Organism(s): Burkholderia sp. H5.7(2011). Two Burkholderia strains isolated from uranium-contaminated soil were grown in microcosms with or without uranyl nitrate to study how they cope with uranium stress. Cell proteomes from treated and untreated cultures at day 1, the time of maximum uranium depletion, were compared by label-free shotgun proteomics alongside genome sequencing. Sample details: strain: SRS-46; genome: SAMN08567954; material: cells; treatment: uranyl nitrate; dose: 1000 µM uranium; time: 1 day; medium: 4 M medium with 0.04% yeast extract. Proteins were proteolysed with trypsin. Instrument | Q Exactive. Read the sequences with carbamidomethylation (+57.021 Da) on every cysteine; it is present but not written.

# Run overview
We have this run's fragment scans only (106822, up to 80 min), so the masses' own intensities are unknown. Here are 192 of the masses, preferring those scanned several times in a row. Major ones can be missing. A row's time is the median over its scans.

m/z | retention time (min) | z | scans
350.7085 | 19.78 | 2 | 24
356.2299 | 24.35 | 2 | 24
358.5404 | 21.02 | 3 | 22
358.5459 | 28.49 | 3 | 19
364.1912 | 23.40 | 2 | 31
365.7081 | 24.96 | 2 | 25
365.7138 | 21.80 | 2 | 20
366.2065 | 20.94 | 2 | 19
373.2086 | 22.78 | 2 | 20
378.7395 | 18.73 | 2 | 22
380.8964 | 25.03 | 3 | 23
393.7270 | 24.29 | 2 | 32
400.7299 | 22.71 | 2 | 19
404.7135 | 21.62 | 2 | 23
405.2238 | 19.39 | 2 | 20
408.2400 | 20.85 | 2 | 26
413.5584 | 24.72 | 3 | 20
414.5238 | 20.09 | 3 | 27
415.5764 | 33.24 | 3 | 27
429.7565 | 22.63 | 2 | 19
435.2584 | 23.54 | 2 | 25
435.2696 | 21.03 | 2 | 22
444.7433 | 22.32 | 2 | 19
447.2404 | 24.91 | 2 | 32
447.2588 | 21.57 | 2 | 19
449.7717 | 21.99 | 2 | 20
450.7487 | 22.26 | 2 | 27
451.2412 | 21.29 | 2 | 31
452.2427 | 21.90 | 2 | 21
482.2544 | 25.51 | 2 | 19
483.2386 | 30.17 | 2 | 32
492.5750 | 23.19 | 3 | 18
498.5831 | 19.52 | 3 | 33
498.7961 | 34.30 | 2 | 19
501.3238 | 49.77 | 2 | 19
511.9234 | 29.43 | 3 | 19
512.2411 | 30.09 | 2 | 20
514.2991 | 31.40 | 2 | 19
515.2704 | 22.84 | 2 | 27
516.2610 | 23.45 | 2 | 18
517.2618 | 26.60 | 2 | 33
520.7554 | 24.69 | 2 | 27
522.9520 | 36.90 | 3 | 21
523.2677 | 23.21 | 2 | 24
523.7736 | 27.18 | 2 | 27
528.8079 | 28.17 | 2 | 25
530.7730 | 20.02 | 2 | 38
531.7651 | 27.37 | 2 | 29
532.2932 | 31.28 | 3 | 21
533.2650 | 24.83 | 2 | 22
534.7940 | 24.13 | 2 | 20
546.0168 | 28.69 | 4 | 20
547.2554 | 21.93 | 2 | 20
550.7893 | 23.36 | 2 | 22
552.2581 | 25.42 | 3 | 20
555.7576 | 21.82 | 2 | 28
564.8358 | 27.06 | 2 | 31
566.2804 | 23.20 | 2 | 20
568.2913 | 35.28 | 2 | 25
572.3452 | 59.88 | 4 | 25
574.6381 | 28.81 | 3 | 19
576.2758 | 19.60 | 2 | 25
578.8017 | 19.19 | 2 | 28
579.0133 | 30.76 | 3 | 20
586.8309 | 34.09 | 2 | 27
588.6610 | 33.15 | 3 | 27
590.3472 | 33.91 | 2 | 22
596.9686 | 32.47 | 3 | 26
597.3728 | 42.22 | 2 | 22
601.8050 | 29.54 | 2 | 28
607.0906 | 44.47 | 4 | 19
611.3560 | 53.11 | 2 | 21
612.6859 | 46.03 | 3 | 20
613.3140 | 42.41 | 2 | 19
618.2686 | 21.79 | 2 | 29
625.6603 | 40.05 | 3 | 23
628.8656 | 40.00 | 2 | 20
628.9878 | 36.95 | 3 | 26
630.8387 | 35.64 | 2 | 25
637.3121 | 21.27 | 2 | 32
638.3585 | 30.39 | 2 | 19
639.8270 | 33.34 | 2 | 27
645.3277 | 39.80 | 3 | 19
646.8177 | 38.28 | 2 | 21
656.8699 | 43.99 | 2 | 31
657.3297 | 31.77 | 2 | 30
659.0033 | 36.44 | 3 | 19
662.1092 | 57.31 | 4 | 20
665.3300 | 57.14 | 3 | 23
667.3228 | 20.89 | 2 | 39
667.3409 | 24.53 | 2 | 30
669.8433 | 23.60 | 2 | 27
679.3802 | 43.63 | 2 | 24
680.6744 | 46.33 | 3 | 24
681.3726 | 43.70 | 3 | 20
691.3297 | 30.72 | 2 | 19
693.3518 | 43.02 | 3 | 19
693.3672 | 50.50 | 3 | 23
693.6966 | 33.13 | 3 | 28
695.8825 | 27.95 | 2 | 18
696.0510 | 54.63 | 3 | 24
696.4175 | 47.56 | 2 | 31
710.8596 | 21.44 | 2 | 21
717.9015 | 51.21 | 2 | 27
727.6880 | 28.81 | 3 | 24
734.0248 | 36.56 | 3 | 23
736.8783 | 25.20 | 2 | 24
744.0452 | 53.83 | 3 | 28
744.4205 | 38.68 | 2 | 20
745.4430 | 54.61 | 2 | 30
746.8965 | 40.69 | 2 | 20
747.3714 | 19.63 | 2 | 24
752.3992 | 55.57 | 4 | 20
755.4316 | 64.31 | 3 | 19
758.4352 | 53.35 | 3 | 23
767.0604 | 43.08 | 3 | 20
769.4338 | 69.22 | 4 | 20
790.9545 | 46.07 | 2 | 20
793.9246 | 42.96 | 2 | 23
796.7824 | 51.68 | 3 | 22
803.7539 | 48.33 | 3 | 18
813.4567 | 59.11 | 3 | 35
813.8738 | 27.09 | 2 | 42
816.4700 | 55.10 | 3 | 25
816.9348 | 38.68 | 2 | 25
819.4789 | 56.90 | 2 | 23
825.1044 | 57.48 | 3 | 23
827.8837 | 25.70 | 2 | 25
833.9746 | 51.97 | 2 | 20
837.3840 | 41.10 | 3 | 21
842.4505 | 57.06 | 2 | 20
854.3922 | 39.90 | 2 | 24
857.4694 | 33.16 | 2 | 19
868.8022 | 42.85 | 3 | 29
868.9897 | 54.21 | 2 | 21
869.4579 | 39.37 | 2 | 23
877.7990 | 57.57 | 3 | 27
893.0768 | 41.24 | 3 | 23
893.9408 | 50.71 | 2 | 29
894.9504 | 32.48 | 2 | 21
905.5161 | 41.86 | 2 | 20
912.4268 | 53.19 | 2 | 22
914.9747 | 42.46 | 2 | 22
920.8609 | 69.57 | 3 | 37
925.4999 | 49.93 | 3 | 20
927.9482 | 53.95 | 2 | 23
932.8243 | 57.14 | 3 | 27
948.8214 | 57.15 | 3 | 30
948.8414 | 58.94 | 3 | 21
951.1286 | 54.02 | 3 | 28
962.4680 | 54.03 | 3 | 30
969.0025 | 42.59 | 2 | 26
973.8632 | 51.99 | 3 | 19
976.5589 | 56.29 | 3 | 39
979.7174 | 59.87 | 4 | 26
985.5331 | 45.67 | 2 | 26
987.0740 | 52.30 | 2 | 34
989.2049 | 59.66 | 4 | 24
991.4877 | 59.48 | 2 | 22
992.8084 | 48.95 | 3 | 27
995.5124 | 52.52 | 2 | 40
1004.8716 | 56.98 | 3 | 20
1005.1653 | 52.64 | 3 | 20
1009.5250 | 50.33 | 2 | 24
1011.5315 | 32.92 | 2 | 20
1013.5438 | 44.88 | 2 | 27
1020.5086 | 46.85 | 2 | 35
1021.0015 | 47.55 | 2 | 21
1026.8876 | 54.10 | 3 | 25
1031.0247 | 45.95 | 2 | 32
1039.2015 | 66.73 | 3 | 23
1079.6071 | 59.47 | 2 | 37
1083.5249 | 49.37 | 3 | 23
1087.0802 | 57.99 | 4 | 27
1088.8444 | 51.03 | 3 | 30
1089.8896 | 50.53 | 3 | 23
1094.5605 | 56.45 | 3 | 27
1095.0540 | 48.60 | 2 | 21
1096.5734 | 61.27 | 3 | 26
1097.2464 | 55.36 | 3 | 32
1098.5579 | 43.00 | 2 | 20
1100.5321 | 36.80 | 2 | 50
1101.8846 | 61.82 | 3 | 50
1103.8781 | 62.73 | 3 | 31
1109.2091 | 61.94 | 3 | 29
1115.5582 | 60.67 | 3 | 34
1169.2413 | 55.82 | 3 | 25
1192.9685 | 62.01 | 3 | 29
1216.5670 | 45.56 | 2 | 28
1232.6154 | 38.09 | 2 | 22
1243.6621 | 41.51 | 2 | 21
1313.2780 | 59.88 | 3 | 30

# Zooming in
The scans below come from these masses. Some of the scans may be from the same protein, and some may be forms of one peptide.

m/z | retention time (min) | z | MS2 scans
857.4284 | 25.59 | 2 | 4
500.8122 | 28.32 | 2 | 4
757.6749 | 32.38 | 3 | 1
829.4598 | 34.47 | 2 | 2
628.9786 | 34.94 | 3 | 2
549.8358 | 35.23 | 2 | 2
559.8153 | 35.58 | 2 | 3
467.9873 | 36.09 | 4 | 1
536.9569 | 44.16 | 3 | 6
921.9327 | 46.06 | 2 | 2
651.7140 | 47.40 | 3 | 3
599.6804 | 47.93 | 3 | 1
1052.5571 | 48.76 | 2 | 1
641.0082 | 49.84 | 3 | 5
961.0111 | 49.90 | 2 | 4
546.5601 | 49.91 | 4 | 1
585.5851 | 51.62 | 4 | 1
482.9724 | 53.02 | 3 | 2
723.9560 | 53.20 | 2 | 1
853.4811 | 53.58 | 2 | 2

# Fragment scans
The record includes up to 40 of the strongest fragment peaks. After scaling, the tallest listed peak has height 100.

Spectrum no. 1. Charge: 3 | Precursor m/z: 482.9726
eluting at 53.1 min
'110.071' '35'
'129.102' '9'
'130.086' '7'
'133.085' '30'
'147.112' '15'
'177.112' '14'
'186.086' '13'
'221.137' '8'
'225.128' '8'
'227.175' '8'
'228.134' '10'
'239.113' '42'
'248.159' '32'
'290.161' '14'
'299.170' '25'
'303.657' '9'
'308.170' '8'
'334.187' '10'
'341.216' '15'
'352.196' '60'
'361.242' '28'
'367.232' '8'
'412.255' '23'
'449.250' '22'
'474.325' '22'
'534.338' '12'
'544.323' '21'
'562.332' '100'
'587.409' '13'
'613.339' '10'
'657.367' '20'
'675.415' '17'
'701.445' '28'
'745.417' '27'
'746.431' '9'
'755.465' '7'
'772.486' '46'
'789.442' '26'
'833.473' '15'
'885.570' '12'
Fragment assignments: immonium H = 110.071 | y1-H2O+ = 129.102 | y1-NH3+ = 130.086 | y1+ = 147.112 | int. AN = 186.086 | b4++ = 225.128 | int. IL = 227.175 | int. NL = 228.134 | b2+ = 239.113 | y2+ = 248.159 | int. LAN = 299.170 | b3-H2O+ = 334.187 | int. NLL = 341.216 | b3+ = 352.196 | y3+ = 361.242 | int. ILAN = 412.255 | b4+ = 449.250 | y4+ = 474.325 | a5+ = 534.338 | b5-H2O+ = 544.323 | b5+ = 562.332 | y5+ = 587.409 | b6+ = 675.415 | y6+ = 701.445 | y7-NH3+ = 755.465 | y7+ = 772.486 | y8+ = 885.570
Candidate: HTLPILANLLITK (firm, 99%)

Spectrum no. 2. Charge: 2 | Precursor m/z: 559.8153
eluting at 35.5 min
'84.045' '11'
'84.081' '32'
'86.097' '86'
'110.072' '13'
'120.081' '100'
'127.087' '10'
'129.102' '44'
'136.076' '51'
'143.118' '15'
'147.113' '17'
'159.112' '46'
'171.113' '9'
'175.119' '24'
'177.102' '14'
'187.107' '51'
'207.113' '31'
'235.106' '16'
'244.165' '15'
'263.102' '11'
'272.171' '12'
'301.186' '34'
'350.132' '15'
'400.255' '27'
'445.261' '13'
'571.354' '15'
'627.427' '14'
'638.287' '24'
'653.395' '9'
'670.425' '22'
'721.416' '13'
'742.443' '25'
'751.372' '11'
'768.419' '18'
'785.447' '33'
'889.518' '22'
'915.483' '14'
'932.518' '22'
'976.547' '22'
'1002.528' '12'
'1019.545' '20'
Fragment assignments: immonium Q-NH3 = 84.045 | immonium K-NH3 = 84.081 | immonium L/I = 86.097 | immonium F = 120.081 | y1-H2O+ = 129.102 | y1+ = 147.113 | a2+ = 159.112 | b2+ = 187.107 | int. SF-CO = 207.113 | int. SF = 235.106 | y2+ = 244.165 | int. FD = 263.102 | y3+ = 301.186 | int. SFD = 350.132 | y6-NH3+ = 653.395 | y6+ = 670.425 | y7-NH3+ = 768.419 | y7+ = 785.447 | y8-NH3+ = 915.483 | y8+ = 932.518 | y9-NH3+ = 1002.528 | y9+ = 1019.545
Candidate: VSFDIKQGPK (firm, 99%)

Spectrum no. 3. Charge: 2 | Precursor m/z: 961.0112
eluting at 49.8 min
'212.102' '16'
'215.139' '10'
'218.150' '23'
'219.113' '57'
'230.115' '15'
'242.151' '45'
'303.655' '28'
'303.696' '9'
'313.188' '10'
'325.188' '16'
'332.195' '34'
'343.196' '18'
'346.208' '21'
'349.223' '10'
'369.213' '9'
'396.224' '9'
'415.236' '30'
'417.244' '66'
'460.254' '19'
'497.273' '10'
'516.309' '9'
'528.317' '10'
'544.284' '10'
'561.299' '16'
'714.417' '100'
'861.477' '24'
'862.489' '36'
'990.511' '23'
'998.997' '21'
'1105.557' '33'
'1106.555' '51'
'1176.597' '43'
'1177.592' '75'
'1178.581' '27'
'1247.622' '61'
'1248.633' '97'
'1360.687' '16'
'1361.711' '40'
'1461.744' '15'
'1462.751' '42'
Fragment assignments: int. QT-H2O = 212.102 | int. TL = 215.139 | y2+ = 218.150 | b2+ = 219.113 | int. QT = 230.115 | int. LQ = 242.151 | int. ALQ = 313.188 | int. LQT-H2O = 325.188 | b3+ = 332.195 | int. LQT = 343.196 | y3+ = 346.208 | int. PTVA = 369.213 | y4+ = 417.244 | b4+ = 460.254 | int. PTVAQ = 497.273 | y5+ = 516.309 | b5-NH3+ = 544.284 | b5+ = 561.299 | y7+ = 714.417 | y8+ = 861.477 | y9+ = 990.511 | y10+ = 1105.557 | y11+ = 1176.597 | y12+ = 1247.622 | y13+ = 1360.687 | y14+ = 1461.744
Candidate: FALQTLAADEFPTVAQAK (firm, 99%)

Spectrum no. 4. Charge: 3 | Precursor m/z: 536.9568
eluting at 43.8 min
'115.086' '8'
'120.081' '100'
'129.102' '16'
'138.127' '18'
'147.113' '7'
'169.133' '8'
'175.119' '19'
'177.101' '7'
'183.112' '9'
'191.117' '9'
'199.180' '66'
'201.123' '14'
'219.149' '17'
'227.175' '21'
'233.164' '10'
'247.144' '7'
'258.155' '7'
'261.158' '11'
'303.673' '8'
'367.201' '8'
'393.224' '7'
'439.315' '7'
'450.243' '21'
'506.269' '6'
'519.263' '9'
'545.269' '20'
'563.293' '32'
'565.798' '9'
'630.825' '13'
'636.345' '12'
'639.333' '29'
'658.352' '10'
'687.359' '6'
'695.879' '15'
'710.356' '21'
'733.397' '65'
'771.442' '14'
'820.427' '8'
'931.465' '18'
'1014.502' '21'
Fragment assignments: no ion series assigned
Candidate: unidentified

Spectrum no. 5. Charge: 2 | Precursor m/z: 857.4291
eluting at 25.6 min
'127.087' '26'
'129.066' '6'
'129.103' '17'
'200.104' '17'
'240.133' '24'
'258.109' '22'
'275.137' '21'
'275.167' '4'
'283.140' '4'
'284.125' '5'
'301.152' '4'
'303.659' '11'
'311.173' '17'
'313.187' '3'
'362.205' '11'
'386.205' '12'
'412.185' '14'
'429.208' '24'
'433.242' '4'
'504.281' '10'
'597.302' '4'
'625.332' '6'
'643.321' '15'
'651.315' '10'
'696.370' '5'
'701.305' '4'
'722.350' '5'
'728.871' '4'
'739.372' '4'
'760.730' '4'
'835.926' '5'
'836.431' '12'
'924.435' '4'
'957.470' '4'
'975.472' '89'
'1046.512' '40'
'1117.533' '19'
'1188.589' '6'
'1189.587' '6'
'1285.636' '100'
Fragment assignments: b2+ = 129.066 | y1-H2O+ = 129.103 | int. PAA = 240.133 | b3+ = 258.109 | y3+ = 275.167 | int. EK[Carbamyl]-H2O = 283.140 | int. EK[Carbamyl] = 301.152 | int. PAAA = 311.173 | y4+ = 362.205 | b4-NH3+ = 412.185 | b4+ = 429.208 | y5+ = 433.242 | y6+ = 504.281 | b6+ = 597.302 | y15++ = 643.321 | b7-NH3+ = 651.315 | b8-NH3+ = 722.350 | y16++ = 728.871 | b8+ = 739.372 | b9+ = 836.431 | y11-H2O+ = 957.470 | y11+ = 975.472 | y12+ = 1046.512 | y13+ = 1117.533 | y14+ = 1188.589 | y14+ iso1 = 1189.587 | y15+ = 1285.636
Candidate: AGEK[Carbamyl]PAAAPTSADAASAGK (good, 90%)

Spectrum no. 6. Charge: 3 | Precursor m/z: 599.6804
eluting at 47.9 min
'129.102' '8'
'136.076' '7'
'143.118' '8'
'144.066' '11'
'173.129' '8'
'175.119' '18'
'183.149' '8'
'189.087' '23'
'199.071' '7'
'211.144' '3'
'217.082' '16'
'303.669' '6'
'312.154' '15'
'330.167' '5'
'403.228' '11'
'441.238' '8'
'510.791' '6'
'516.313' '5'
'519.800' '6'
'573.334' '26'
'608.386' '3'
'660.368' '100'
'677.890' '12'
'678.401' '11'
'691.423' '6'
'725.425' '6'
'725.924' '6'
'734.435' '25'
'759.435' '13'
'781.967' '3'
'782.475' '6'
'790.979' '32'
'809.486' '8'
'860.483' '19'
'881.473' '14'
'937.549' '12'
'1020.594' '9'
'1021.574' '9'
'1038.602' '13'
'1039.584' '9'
Fragment assignments: y1+ = 175.119 | int. PL-CO = 183.149 | a2+ = 189.087 | b2-H2O+ = 199.071 | int. PL = 211.144 | b2+ = 217.082 | b3-H2O+ = 312.154 | b3+ = 330.167 | y3+ = 403.228 | b9-H2O++ = 510.791 | y4+ = 516.313 | b9++ = 519.800 | y5+ = 573.334 | y6+ = 660.368 | y12++ = 677.890 | y13-H2O++ = 725.425 | y13-NH3++ = 725.924 | y13++ = 734.435 | y7+ = 759.435 | y14-H2O++ = 781.967 | y14++ = 790.979 | b7+ = 809.486 | y8+ = 860.483 | b8+ = 937.549 | b9-NH3+ = 1021.574 | b9+ = 1038.602
Candidate: DTLLRPLQTVSGIVER (firm, 99%)

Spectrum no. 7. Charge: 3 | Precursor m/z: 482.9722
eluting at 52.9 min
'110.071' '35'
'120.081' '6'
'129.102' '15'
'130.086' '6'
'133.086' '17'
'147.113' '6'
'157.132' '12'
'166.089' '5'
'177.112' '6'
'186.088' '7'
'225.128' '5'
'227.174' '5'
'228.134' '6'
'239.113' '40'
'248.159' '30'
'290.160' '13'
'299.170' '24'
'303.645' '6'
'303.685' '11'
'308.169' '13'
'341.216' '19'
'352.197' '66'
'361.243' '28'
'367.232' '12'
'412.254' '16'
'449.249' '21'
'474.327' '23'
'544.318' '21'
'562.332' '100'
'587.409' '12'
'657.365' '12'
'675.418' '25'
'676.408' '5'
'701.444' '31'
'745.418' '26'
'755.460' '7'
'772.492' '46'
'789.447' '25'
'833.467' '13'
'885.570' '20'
The same precursor as scan 1 and at about the same time. Recurring here: scan 1's b6+, y1+, y2+, y3+, y4+, y5+, y7+ and y8+.
Fragment assignments: immonium H = 110.071 | y1-H2O+ = 129.102 | y1-NH3+ = 130.086 | y1+ = 147.113 | int. AN = 186.088 | b4++ = 225.128 | int. IL = 227.174 | int. NL = 228.134 | b2+ = 239.113 | y2+ = 248.159 | int. LAN = 299.170 | int. NLL = 341.216 | b3+ = 352.197 | y3+ = 361.243 | int. ILAN = 412.254 | b4+ = 449.249 | y4+ = 474.327 | b5-H2O+ = 544.318 | b5+ = 562.332 | y5+ = 587.409 | b6+ = 675.418 | y7-NH3+ = 755.460 | y7+ = 772.492 | y8+ = 885.570
Candidate: HTLPILANLLITK (firm, 99%)

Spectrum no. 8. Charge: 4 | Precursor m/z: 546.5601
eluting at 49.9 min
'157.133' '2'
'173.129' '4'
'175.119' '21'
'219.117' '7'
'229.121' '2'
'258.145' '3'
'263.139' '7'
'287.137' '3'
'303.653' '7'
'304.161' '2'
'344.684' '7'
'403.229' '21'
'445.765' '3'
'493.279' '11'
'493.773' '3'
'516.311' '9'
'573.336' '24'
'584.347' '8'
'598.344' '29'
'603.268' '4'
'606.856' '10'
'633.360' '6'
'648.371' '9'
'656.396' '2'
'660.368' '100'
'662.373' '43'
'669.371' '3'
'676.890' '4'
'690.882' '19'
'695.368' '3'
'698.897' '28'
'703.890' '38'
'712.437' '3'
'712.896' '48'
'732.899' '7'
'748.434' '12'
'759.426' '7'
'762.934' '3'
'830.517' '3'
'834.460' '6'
Against scan 6, this peptide measures about 386.19 Da heavier. Recurring here: that scan's y1+, y3+, y4+, y5+, y6+ and y7+. Moved by the same mass, divided by the ion's charge: scan 6's b2+ to 603.268 (b5+ here), b9++ to 712.896 (b12++ here).
Fragment assignments: y1+ = 175.119 | int. SGI = 258.145 | y2-NH3+ = 287.137 | y2+ = 304.161 | y3+ = 403.229 | b8++ = 493.279 | y4+ = 516.311 | y5+ = 573.336 | b10++ = 598.344 | b5+ = 603.268 | y6+ = 660.368 | b11++ = 662.373 | y12-NH3++ = 669.371 | b12-H2O++ = 703.890 | b12++ = 712.896 | y7+ = 759.426 | b15++ = 834.460
Candidate: TERDTLLRPLQTVSGIVER (firm, 99%)

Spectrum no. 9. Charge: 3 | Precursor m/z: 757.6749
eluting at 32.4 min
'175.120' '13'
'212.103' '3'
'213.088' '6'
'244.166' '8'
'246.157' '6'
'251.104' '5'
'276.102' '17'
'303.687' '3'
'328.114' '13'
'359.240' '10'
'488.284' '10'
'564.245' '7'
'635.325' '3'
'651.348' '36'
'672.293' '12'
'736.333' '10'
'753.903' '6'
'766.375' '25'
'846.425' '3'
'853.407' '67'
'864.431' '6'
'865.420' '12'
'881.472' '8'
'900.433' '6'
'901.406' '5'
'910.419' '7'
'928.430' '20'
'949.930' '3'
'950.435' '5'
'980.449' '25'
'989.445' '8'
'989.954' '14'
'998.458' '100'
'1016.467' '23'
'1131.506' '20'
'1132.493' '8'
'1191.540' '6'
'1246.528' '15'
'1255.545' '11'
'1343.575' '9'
Fragment assignments: y1+ = 175.120 | b3-CH4SO+ = 212.103 | int. PD = 213.088 | y2+ = 246.157 | int. YS = 251.104 | b3+ = 276.102 | int. PDD = 328.114 | y3+ = 359.240 | y4+ = 488.284 | y5+ = 651.348 | y11++ = 672.293 | y6+ = 766.375 | y7+ = 853.407 | b10-CH4SO+ = 864.431 | a10+ = 900.433 | y16++ = 901.406 | b10-H2O+ = 910.419 | b10+ = 928.430 | y17++ = 949.930 | y17++ iso1 = 950.435 | y18-H2O++ = 989.445 | y18-NH3++ = 989.954 | y18++ = 998.458 | y8+ = 1016.467 | y9+ = 1131.506 | b13-CH4SO+ = 1191.540 | y10+ = 1246.528 | b13+ = 1255.545 | y11+ = 1343.575
Candidate: GAM[Oxidation]PPRGGTSPDDYSDYEIAR (firm, 99%)

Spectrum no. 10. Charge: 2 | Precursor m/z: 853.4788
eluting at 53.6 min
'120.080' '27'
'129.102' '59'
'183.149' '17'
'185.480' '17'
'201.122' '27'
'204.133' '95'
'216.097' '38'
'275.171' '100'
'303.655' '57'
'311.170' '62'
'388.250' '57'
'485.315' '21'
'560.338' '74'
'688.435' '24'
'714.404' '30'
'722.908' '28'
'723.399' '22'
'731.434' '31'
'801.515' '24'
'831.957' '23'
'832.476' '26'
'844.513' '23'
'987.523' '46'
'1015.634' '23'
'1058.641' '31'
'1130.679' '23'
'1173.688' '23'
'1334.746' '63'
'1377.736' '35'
Fragment assignments: immonium F = 120.080 | y1-H2O+ = 129.102 | b2+ = 201.122 | y2+ = 204.133 | int. SQ = 216.097 | y3+ = 275.171 | b3-H2O+ = 311.170 | y4+ = 388.250 | y6+ = 560.338 | y7-NH3+ = 714.404 | y7+ = 731.434 | y8+ = 844.513 | y10+ = 1058.641 | y11+ = 1173.688
Candidate: ISQGFDTLLK[Carbamyl]TALAGK (fair, 65%); another sequence or form (speculative, 35%)

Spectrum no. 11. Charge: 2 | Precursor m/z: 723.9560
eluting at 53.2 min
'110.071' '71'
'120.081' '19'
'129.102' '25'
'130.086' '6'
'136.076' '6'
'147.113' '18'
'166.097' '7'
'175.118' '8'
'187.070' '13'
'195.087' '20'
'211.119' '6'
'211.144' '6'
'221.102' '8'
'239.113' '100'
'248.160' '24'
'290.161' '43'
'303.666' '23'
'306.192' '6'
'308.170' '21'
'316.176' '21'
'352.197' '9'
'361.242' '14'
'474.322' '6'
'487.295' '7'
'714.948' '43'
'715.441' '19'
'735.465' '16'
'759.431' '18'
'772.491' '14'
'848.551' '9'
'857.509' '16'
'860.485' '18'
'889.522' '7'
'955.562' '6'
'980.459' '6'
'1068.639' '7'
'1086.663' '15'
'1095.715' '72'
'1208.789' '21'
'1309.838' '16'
Same neutral mass as scan 1, in a different charge state and at about the same time. Shared peaks include scan 1's b2+, b3+, y1+, y2+, y3+, y4+ and y7+.
Fragment assignments: immonium H = 110.071 | y1-H2O+ = 129.102 | y1-NH3+ = 130.086 | y1+ = 147.113 | a2+ = 211.119 | int. LP = 211.144 | b2-H2O+ = 221.102 | b2+ = 239.113 | y2+ = 248.160 | b3+ = 352.197 | y3+ = 361.242 | y4+ = 474.322 | b9++ = 487.295 | precursor-H2O++ = 714.948 | precursor-NH3++ = 715.441 | y7+ = 772.491 | b8+ = 860.485 | b9-H2O+ = 955.562 | b10-H2O+ = 1068.639 | b10+ = 1086.663 | y10+ = 1095.715 | y11+ = 1208.789 | y12+ = 1309.838
Candidate: HTLPILANLLITK (firm, 99%)

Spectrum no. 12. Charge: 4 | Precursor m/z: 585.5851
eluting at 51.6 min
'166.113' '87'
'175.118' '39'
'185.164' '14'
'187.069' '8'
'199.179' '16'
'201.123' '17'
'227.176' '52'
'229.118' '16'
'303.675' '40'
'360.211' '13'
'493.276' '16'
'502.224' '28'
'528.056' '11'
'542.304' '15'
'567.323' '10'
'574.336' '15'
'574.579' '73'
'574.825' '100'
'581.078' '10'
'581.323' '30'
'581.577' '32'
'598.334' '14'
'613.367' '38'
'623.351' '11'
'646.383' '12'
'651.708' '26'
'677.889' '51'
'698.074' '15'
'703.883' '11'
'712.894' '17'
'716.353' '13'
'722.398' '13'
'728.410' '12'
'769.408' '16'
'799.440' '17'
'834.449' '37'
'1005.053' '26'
Compared with scan 8, the neutral mass is about 156.10 Da heavier. The peaks in common include that scan's b8++, b10++, b12++, b15++ and y1+.
Fragment assignments: y2++ = 166.113 | y1+ = 175.118 | int. LL-CO = 199.179 | int. TV = 201.123 | int. LL = 227.176 | int. VE = 229.118 | b8++ = 493.276 | b4+ = 502.224 | y18++++ = 528.056 | y4-NH3+ = 542.304 | precursor-H2O++++ = 581.078 | precursor-NH3++++ = 581.323 | precursor-NH3++++ iso1 = 581.577 | b10++ = 598.334 | y16+++ = 613.367 | y17+++ = 651.708 | y12++ = 677.889 | b12-H2O++ = 703.883 | b12++ = 712.894 | b6+ = 716.353 | b19+++ = 722.398 | y7-NH3+ = 799.440 | b15++ = 834.449 | b18++ = 1005.053
Candidate: TERDTLLRPLQTVSGIVERR (good, 90%)

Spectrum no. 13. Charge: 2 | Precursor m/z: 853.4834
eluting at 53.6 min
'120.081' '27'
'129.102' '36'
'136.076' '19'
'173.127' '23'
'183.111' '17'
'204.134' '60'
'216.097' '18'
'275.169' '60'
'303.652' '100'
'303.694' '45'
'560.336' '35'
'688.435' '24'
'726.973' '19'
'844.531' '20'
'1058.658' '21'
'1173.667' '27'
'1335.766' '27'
Fragment assignments: no ion series assigned
Candidate: unidentified

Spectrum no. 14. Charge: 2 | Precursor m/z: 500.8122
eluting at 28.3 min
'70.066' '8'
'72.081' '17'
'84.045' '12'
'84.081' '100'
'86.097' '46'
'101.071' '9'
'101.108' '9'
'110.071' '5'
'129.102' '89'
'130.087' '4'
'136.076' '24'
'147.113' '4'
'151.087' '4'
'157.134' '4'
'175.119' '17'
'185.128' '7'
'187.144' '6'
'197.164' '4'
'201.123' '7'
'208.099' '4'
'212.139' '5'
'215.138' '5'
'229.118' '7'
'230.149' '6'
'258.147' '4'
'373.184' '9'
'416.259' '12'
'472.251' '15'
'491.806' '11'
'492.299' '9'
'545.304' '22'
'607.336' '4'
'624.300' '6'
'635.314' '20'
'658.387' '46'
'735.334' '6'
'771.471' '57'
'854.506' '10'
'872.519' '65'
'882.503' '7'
Fragment assignments: immonium E-H2O = 84.045 | immonium K-NH3 = 84.081 | immonium L/I = 86.097 | immonium Q = 101.071 | a1+ = 101.108 | y1+ = 175.119 | int. TI-CO = 187.144 | b2-H2O+ = 212.139 | int. TI = 215.138 | b2+ = 230.149 | y3+ = 416.259 | precursor-H2O++ = 491.806 | precursor-NH3++ = 492.299 | y4+ = 545.304 | y5+ = 658.387 | y6+ = 771.471 | y7-H2O+ = 854.506 | y7+ = 872.519
Candidate: KTILELQR (firm, 99%)

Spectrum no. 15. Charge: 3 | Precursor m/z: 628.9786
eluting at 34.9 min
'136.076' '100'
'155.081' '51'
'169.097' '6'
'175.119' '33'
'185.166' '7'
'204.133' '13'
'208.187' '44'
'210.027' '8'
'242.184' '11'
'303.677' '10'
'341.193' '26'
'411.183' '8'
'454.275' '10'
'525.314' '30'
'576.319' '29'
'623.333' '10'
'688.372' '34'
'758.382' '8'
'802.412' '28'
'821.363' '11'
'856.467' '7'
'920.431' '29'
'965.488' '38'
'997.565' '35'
Fragment assignments: immonium Y = 136.076 | y2+ = 204.133 | b2+ = 242.184 | y3+ = 341.193 | b7++ = 411.183 | y4+ = 454.275 | y5+ = 525.314 | y6+ = 688.372 | y7+ = 802.412 | b7+ = 821.363 | b8+ = 920.431 | y8+ = 965.488
Candidate: LKESM[Oxidation]DTVYNYALHGK (firm, 99%)

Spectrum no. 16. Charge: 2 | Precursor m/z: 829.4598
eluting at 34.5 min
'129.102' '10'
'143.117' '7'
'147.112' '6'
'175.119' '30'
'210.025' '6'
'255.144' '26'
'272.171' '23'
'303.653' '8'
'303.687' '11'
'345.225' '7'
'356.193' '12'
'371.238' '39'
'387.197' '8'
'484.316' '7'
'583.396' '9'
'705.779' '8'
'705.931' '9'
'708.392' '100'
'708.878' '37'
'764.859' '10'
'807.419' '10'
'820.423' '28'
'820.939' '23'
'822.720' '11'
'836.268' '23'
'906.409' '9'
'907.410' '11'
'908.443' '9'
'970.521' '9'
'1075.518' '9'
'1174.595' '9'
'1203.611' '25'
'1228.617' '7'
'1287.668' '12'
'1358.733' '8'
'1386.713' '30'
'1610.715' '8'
Fragment assignments: y1+ = 175.119 | y2-NH3+ = 255.144 | y2+ = 272.171 | y3+ = 371.238 | y4+ = 484.316 | y5+ = 583.396 | y13++ = 708.392 | precursor-NH3++ = 820.939 | b10+ = 1075.518 | b11+ = 1174.595 | b12+ = 1287.668 | y12+ = 1358.733 | b13+ = 1386.713
Candidate: IEGGTFGRQEVIVPR (tentative, 50%); LEGGTFGRQEVIVPR (tentative, 50%)
I/L variants: identical fragment masses.

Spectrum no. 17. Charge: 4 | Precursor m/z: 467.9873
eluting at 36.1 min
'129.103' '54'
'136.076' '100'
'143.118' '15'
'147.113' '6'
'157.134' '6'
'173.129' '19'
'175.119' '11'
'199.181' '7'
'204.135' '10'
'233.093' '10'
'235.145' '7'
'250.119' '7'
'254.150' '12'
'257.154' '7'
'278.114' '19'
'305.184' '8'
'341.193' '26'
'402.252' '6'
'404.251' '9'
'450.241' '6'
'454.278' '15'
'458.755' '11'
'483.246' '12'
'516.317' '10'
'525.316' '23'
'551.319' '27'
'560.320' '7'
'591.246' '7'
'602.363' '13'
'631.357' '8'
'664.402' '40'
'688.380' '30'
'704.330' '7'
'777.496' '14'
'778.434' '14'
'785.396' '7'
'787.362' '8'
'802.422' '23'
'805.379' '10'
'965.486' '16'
Relative to scan 15, the neutral mass is about 15.99 Da lighter. Recurring here: scan 15's y2+, y3+, y4+, y5+, y6+, y7+ and y8+. Shifted by that mass: that scan's b7+ to 805.379.
Fragment assignments: y1-H2O+ = 129.103 | immonium Y = 136.076 | y1+ = 147.113 | y2+ = 204.135 | int. YN-CO = 250.119 | int. YN = 278.114 | y3+ = 341.193 | y4+ = 454.278 | y8++ = 483.246 | y5+ = 525.316 | y6+ = 688.380 | b6+ = 704.330 | y7-NH3+ = 785.396 | b7-H2O+ = 787.362 | y7+ = 802.422 | b7+ = 805.379 | y8+ = 965.486
Candidate: LKESMDTVYNYALHGK (firm, 99%)
Probable second peptide in the scan: GTILFVGTK, charge 2, m/z 468.28; its peaks: y3+ = 305.184 | y4+ = 404.251 | y5+ = 551.319 | y6+ = 664.402

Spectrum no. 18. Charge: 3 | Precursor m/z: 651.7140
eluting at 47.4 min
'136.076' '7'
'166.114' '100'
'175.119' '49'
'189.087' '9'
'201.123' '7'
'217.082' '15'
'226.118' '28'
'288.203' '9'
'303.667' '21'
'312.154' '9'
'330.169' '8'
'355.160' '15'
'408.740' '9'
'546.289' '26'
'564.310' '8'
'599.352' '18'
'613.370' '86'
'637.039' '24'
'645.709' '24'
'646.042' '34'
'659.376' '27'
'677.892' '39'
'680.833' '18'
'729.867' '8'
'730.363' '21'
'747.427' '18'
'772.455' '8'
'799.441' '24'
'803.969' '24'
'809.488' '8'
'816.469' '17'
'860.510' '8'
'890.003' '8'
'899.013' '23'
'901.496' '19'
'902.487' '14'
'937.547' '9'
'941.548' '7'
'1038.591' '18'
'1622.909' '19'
Compared with scan 6, the neutral mass is about 156.10 Da heavier. The peaks in common include scan 6's b2+, b3+, b7+, b8+, b9+ and y1+. Moved by the same mass: that scan's y6+ to 816.469 (y7+ here).
Fragment assignments: y2++ = 166.114 | y1+ = 175.119 | a2+ = 189.087 | int. TV = 201.123 | b2+ = 217.082 | b3-H2O+ = 312.154 | b3+ = 330.169 | y7++ = 408.740 | y10-NH3++ = 564.310 | b5+ = 599.352 | y16+++ = 613.370 | precursor-H2O+++ = 645.709 | precursor-NH3+++ = 646.042 | y12++ = 677.892 | y7-NH3+ = 799.441 | y14-NH3++ = 803.969 | b7+ = 809.488 | y7+ = 816.469 | y15-NH3++ = 860.510 | b16++ = 890.003 | b8+ = 937.547 | b9+ = 1038.591 | b15+ = 1622.909
Candidate: DTLLRPLQTVSGIVERR (firm, 99%)

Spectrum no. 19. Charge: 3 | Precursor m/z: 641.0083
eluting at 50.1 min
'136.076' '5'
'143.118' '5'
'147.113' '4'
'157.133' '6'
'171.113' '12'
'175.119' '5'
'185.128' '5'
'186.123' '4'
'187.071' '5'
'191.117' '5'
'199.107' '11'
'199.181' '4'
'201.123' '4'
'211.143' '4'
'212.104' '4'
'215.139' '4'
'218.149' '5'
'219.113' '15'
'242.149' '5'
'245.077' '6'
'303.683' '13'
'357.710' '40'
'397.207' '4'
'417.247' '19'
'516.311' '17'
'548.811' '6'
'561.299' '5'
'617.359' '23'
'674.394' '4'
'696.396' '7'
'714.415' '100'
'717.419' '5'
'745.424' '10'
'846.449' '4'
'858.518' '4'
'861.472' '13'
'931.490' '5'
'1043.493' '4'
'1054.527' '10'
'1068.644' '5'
The same neutral mass as scan 3, in a different charge state and at about the same time. The peaks in common include that scan's b2+, b5+, y2+, y4+, y5+, y7+ and y8+.
Fragment assignments: int. VA-CO = 143.118 | y1+ = 147.113 | int. AL-CO = 157.133 | int. VA = 171.113 | int. AL = 185.128 | int. AD = 187.071 | a2+ = 191.117 | int. PT = 199.107 | y2-NH3+ = 201.123 | int. TL = 215.139 | y2+ = 218.149 | b2+ = 219.113 | int. LQ = 242.149 | int. DE = 245.077 | y7++ = 357.710 | y4+ = 417.247 | y5+ = 516.311 | b5+ = 561.299 | y6+ = 617.359 | b6+ = 674.394 | y7-H2O+ = 696.396 | y7+ = 714.415 | b7+ = 745.424 | y8+ = 861.472 | b9+ = 931.490 | b10-NH3+ = 1043.493
Candidate: FALQTLAADEFPTVAQAK (firm, 99%)

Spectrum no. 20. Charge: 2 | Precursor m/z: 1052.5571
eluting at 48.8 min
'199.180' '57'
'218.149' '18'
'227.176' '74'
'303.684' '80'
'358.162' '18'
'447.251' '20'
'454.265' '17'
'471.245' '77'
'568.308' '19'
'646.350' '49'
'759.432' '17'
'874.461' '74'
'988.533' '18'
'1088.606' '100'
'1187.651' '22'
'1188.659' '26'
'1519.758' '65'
Fragment assignments: a2+ = 199.180 | y2+ = 218.149 | b2+ = 227.176 | int. LED = 358.162 | y4+ = 447.251 | b4+ = 471.245 | y6+ = 646.350 | y7+ = 759.432 | y8+ = 874.461 | y10+ = 1088.606 | y11+ = 1187.651 | y11+ iso1 = 1188.659
Candidate: LLEDIDDTVTIDIAQTQAK selected as M+2 (firm, 99%)

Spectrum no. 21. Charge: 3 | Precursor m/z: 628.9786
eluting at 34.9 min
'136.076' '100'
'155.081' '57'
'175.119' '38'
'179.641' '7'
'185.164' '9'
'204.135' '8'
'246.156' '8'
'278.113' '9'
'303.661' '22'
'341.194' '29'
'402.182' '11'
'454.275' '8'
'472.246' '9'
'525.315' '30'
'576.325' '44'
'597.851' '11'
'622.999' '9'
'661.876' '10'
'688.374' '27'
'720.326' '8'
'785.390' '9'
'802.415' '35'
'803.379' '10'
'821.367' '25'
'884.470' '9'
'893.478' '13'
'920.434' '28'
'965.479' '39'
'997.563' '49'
The same precursor as scan 15 and at about the same time. The peaks in common include that scan's b8+, y2+, y3+, y4+, y5+, y6+, y7+ and y8+.
Fragment assignments: immonium Y = 136.076 | y2+ = 204.135 | int. YN = 278.113 | y3+ = 341.194 | b7-H2O++ = 402.182 | y4+ = 454.275 | y5+ = 525.315 | y6+ = 688.374 | b6+ = 720.326 | y7-NH3+ = 785.390 | y7+ = 802.415 | b7+ = 821.367 | b8+ = 920.434 | y8+ = 965.479
Candidate: LKESM[Oxidation]DTVYNYALHGK (firm, 99%)

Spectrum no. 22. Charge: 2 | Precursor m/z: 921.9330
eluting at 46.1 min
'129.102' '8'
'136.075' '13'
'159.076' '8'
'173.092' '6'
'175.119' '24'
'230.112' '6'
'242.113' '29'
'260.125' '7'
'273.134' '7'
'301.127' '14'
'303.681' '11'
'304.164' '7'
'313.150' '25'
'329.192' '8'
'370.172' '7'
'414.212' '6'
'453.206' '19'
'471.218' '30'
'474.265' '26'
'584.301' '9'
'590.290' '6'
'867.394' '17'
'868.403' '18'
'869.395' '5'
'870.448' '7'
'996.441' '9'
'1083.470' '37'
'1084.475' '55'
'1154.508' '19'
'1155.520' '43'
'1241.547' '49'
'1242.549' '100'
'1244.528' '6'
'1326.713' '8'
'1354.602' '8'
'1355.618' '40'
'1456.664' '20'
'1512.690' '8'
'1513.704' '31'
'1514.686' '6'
Fragment assignments: no ion series assigned
Candidate: unassigned

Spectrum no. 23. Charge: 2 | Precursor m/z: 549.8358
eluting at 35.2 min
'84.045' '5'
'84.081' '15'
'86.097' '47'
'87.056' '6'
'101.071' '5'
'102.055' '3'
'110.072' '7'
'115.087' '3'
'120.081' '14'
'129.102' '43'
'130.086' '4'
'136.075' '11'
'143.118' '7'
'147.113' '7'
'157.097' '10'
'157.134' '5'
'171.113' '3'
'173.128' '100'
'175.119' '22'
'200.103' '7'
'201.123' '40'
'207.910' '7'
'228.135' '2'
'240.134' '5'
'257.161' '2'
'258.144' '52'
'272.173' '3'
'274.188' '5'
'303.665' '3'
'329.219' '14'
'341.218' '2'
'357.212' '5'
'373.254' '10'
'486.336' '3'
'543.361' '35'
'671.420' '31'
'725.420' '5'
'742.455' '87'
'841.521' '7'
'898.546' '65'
Fragment assignments: immonium Q-NH3 = 84.045 | immonium L/I = 86.097 | immonium Q = 101.071 | int. GV-CO = 129.102 | int. LG-CO = 143.118 | int. GV = 157.097 | int. LG = 171.113 | a2+ = 173.128 | y1+ = 175.119 | int. AQ = 200.103 | b2+ = 201.123 | int. GVA = 228.135 | b3-H2O+ = 240.134 | y2-NH3+ = 257.161 | b3+ = 258.144 | y2+ = 274.188 | a4+ = 329.219 | int. LGVA = 341.218 | b4+ = 357.212 | y3+ = 373.254 | y4+ = 486.336 | y5+ = 543.361 | y6+ = 671.420 | y7-NH3+ = 725.420 | y7+ = 742.455 | y8+ = 841.521 | y9+ = 898.546
Candidate: SLGVAQGIVVR (firm, 99%)

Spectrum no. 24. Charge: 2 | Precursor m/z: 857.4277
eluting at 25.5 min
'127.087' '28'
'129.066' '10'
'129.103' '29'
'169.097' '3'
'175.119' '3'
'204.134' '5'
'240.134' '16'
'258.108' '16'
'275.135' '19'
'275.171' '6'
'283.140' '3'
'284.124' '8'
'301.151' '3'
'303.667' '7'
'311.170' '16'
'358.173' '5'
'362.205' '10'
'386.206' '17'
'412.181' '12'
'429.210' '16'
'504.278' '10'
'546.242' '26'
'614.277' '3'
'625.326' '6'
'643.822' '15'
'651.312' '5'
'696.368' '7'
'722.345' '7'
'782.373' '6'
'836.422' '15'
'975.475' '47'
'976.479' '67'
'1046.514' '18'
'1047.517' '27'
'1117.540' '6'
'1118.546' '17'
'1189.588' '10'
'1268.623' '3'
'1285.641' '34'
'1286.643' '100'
Same precursor as scan 5 and at about the same time. Recurring here: scan 5's b9+, y3+, y4+, y6+, y11+, y12+, y13+ and y15+.
Fragment assignments: b2+ = 129.066 | y1-H2O+ = 129.103 | y2+ = 204.134 | int. PAA = 240.134 | b3+ = 258.108 | y3+ = 275.171 | int. AASA = 301.151 | int. PAAA = 311.170 | int. GEK[Carbamyl] = 358.173 | y4+ = 362.205 | b4-NH3+ = 412.181 | b4+ = 429.210 | y6+ = 504.278 | b7-NH3+ = 651.312 | b8-NH3+ = 722.345 | b9+ = 836.422 | y11+ = 975.475 | y12+ = 1046.514 | y13+ = 1117.540 | y15-NH3+ = 1268.623 | y15+ = 1285.641
Candidate: AGEK[Carbamyl]PAAAPTSADAASAGK (good, 90%)

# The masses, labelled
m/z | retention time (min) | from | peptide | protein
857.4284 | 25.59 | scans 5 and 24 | AGEK[Carbamyl]PAAAPTSADAASAGK | Cytochrome C (A0A108CIE5)
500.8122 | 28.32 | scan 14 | KTILELQR | Beta sliding clamp (A0A2S8J4W5)
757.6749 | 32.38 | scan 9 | GAM[Oxidation]PPRGGTSPDDYSDYEIAR | Cytochrome C (A0A108CIE5)
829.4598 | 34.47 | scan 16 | IEGGTFGRQEVIVPR (I or L uncertain) | Beta sliding clamp (A0A2S8J4W5)
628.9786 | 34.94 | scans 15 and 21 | LKESM[Oxidation]DTVYNYALHGK | Cytochrome C (A0A108CIE5)
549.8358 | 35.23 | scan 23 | SLGVAQGIVVR | UPF0145 protein WT26_31910 (A0A1B4Q2G5)
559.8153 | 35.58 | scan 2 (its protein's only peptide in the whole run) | VSFDIKQGPK | Cold shock-like protein CspA (A0A1R1JC69) (rests on one peptide)
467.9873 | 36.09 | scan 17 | LKESMDTVYNYALHGK | Cytochrome C (A0A108CIE5)
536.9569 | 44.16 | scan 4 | not assigned | -
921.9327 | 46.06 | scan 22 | not assigned | -
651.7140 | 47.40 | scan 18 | DTLLRPLQTVSGIVERR | Beta sliding clamp (A0A2S8J4W5)
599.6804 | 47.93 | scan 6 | DTLLRPLQTVSGIVER | Beta sliding clamp (A0A2S8J4W5)
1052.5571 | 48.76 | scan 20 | LLEDIDDTVTIDIAQTQAK selected as M+2 | Beta sliding clamp (A0A2S8J4W5)
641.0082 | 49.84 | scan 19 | FALQTLAADEFPTVAQAK | Beta sliding clamp (A0A2S8J4W5)
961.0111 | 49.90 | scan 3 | FALQTLAADEFPTVAQAK | Beta sliding clamp (A0A2S8J4W5)
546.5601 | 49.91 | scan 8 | TERDTLLRPLQTVSGIVER | Beta sliding clamp (A0A2S8J4W5)
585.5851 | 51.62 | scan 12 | TERDTLLRPLQTVSGIVERR | Beta sliding clamp (A0A2S8J4W5)
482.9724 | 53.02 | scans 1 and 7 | HTLPILANLLITK | Beta sliding clamp (A0A2S8J4W5)
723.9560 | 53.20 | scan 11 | HTLPILANLLITK | Beta sliding clamp (A0A2S8J4W5)
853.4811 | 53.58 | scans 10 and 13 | ISQGFDTLLK[Carbamyl]TALAGK (uncertain) | Cytochrome C (A0A108CIE5), if the peptide is right

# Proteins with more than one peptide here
- Scans 1, 3, 6, 7, 8, 11, 12, 14, 16, 18, 19 and 20: 9 peptides of Beta sliding clamp (C5615_00020, A0A2S8J4W5, Burkholderia cepacia). These scans cover residues 6-38, 106-123 and 185-226 of its 368 residues.
- Scans 5, 9, 15, 17, 21 and 24: 3 peptides of Cytochrome C (WJ35_10645, A0A108CIE5, Burkholderia ubonensis). These scans cover residues 128-148, 204-222 and 253-268 of its 296 residues. Scan 10 may belong here too.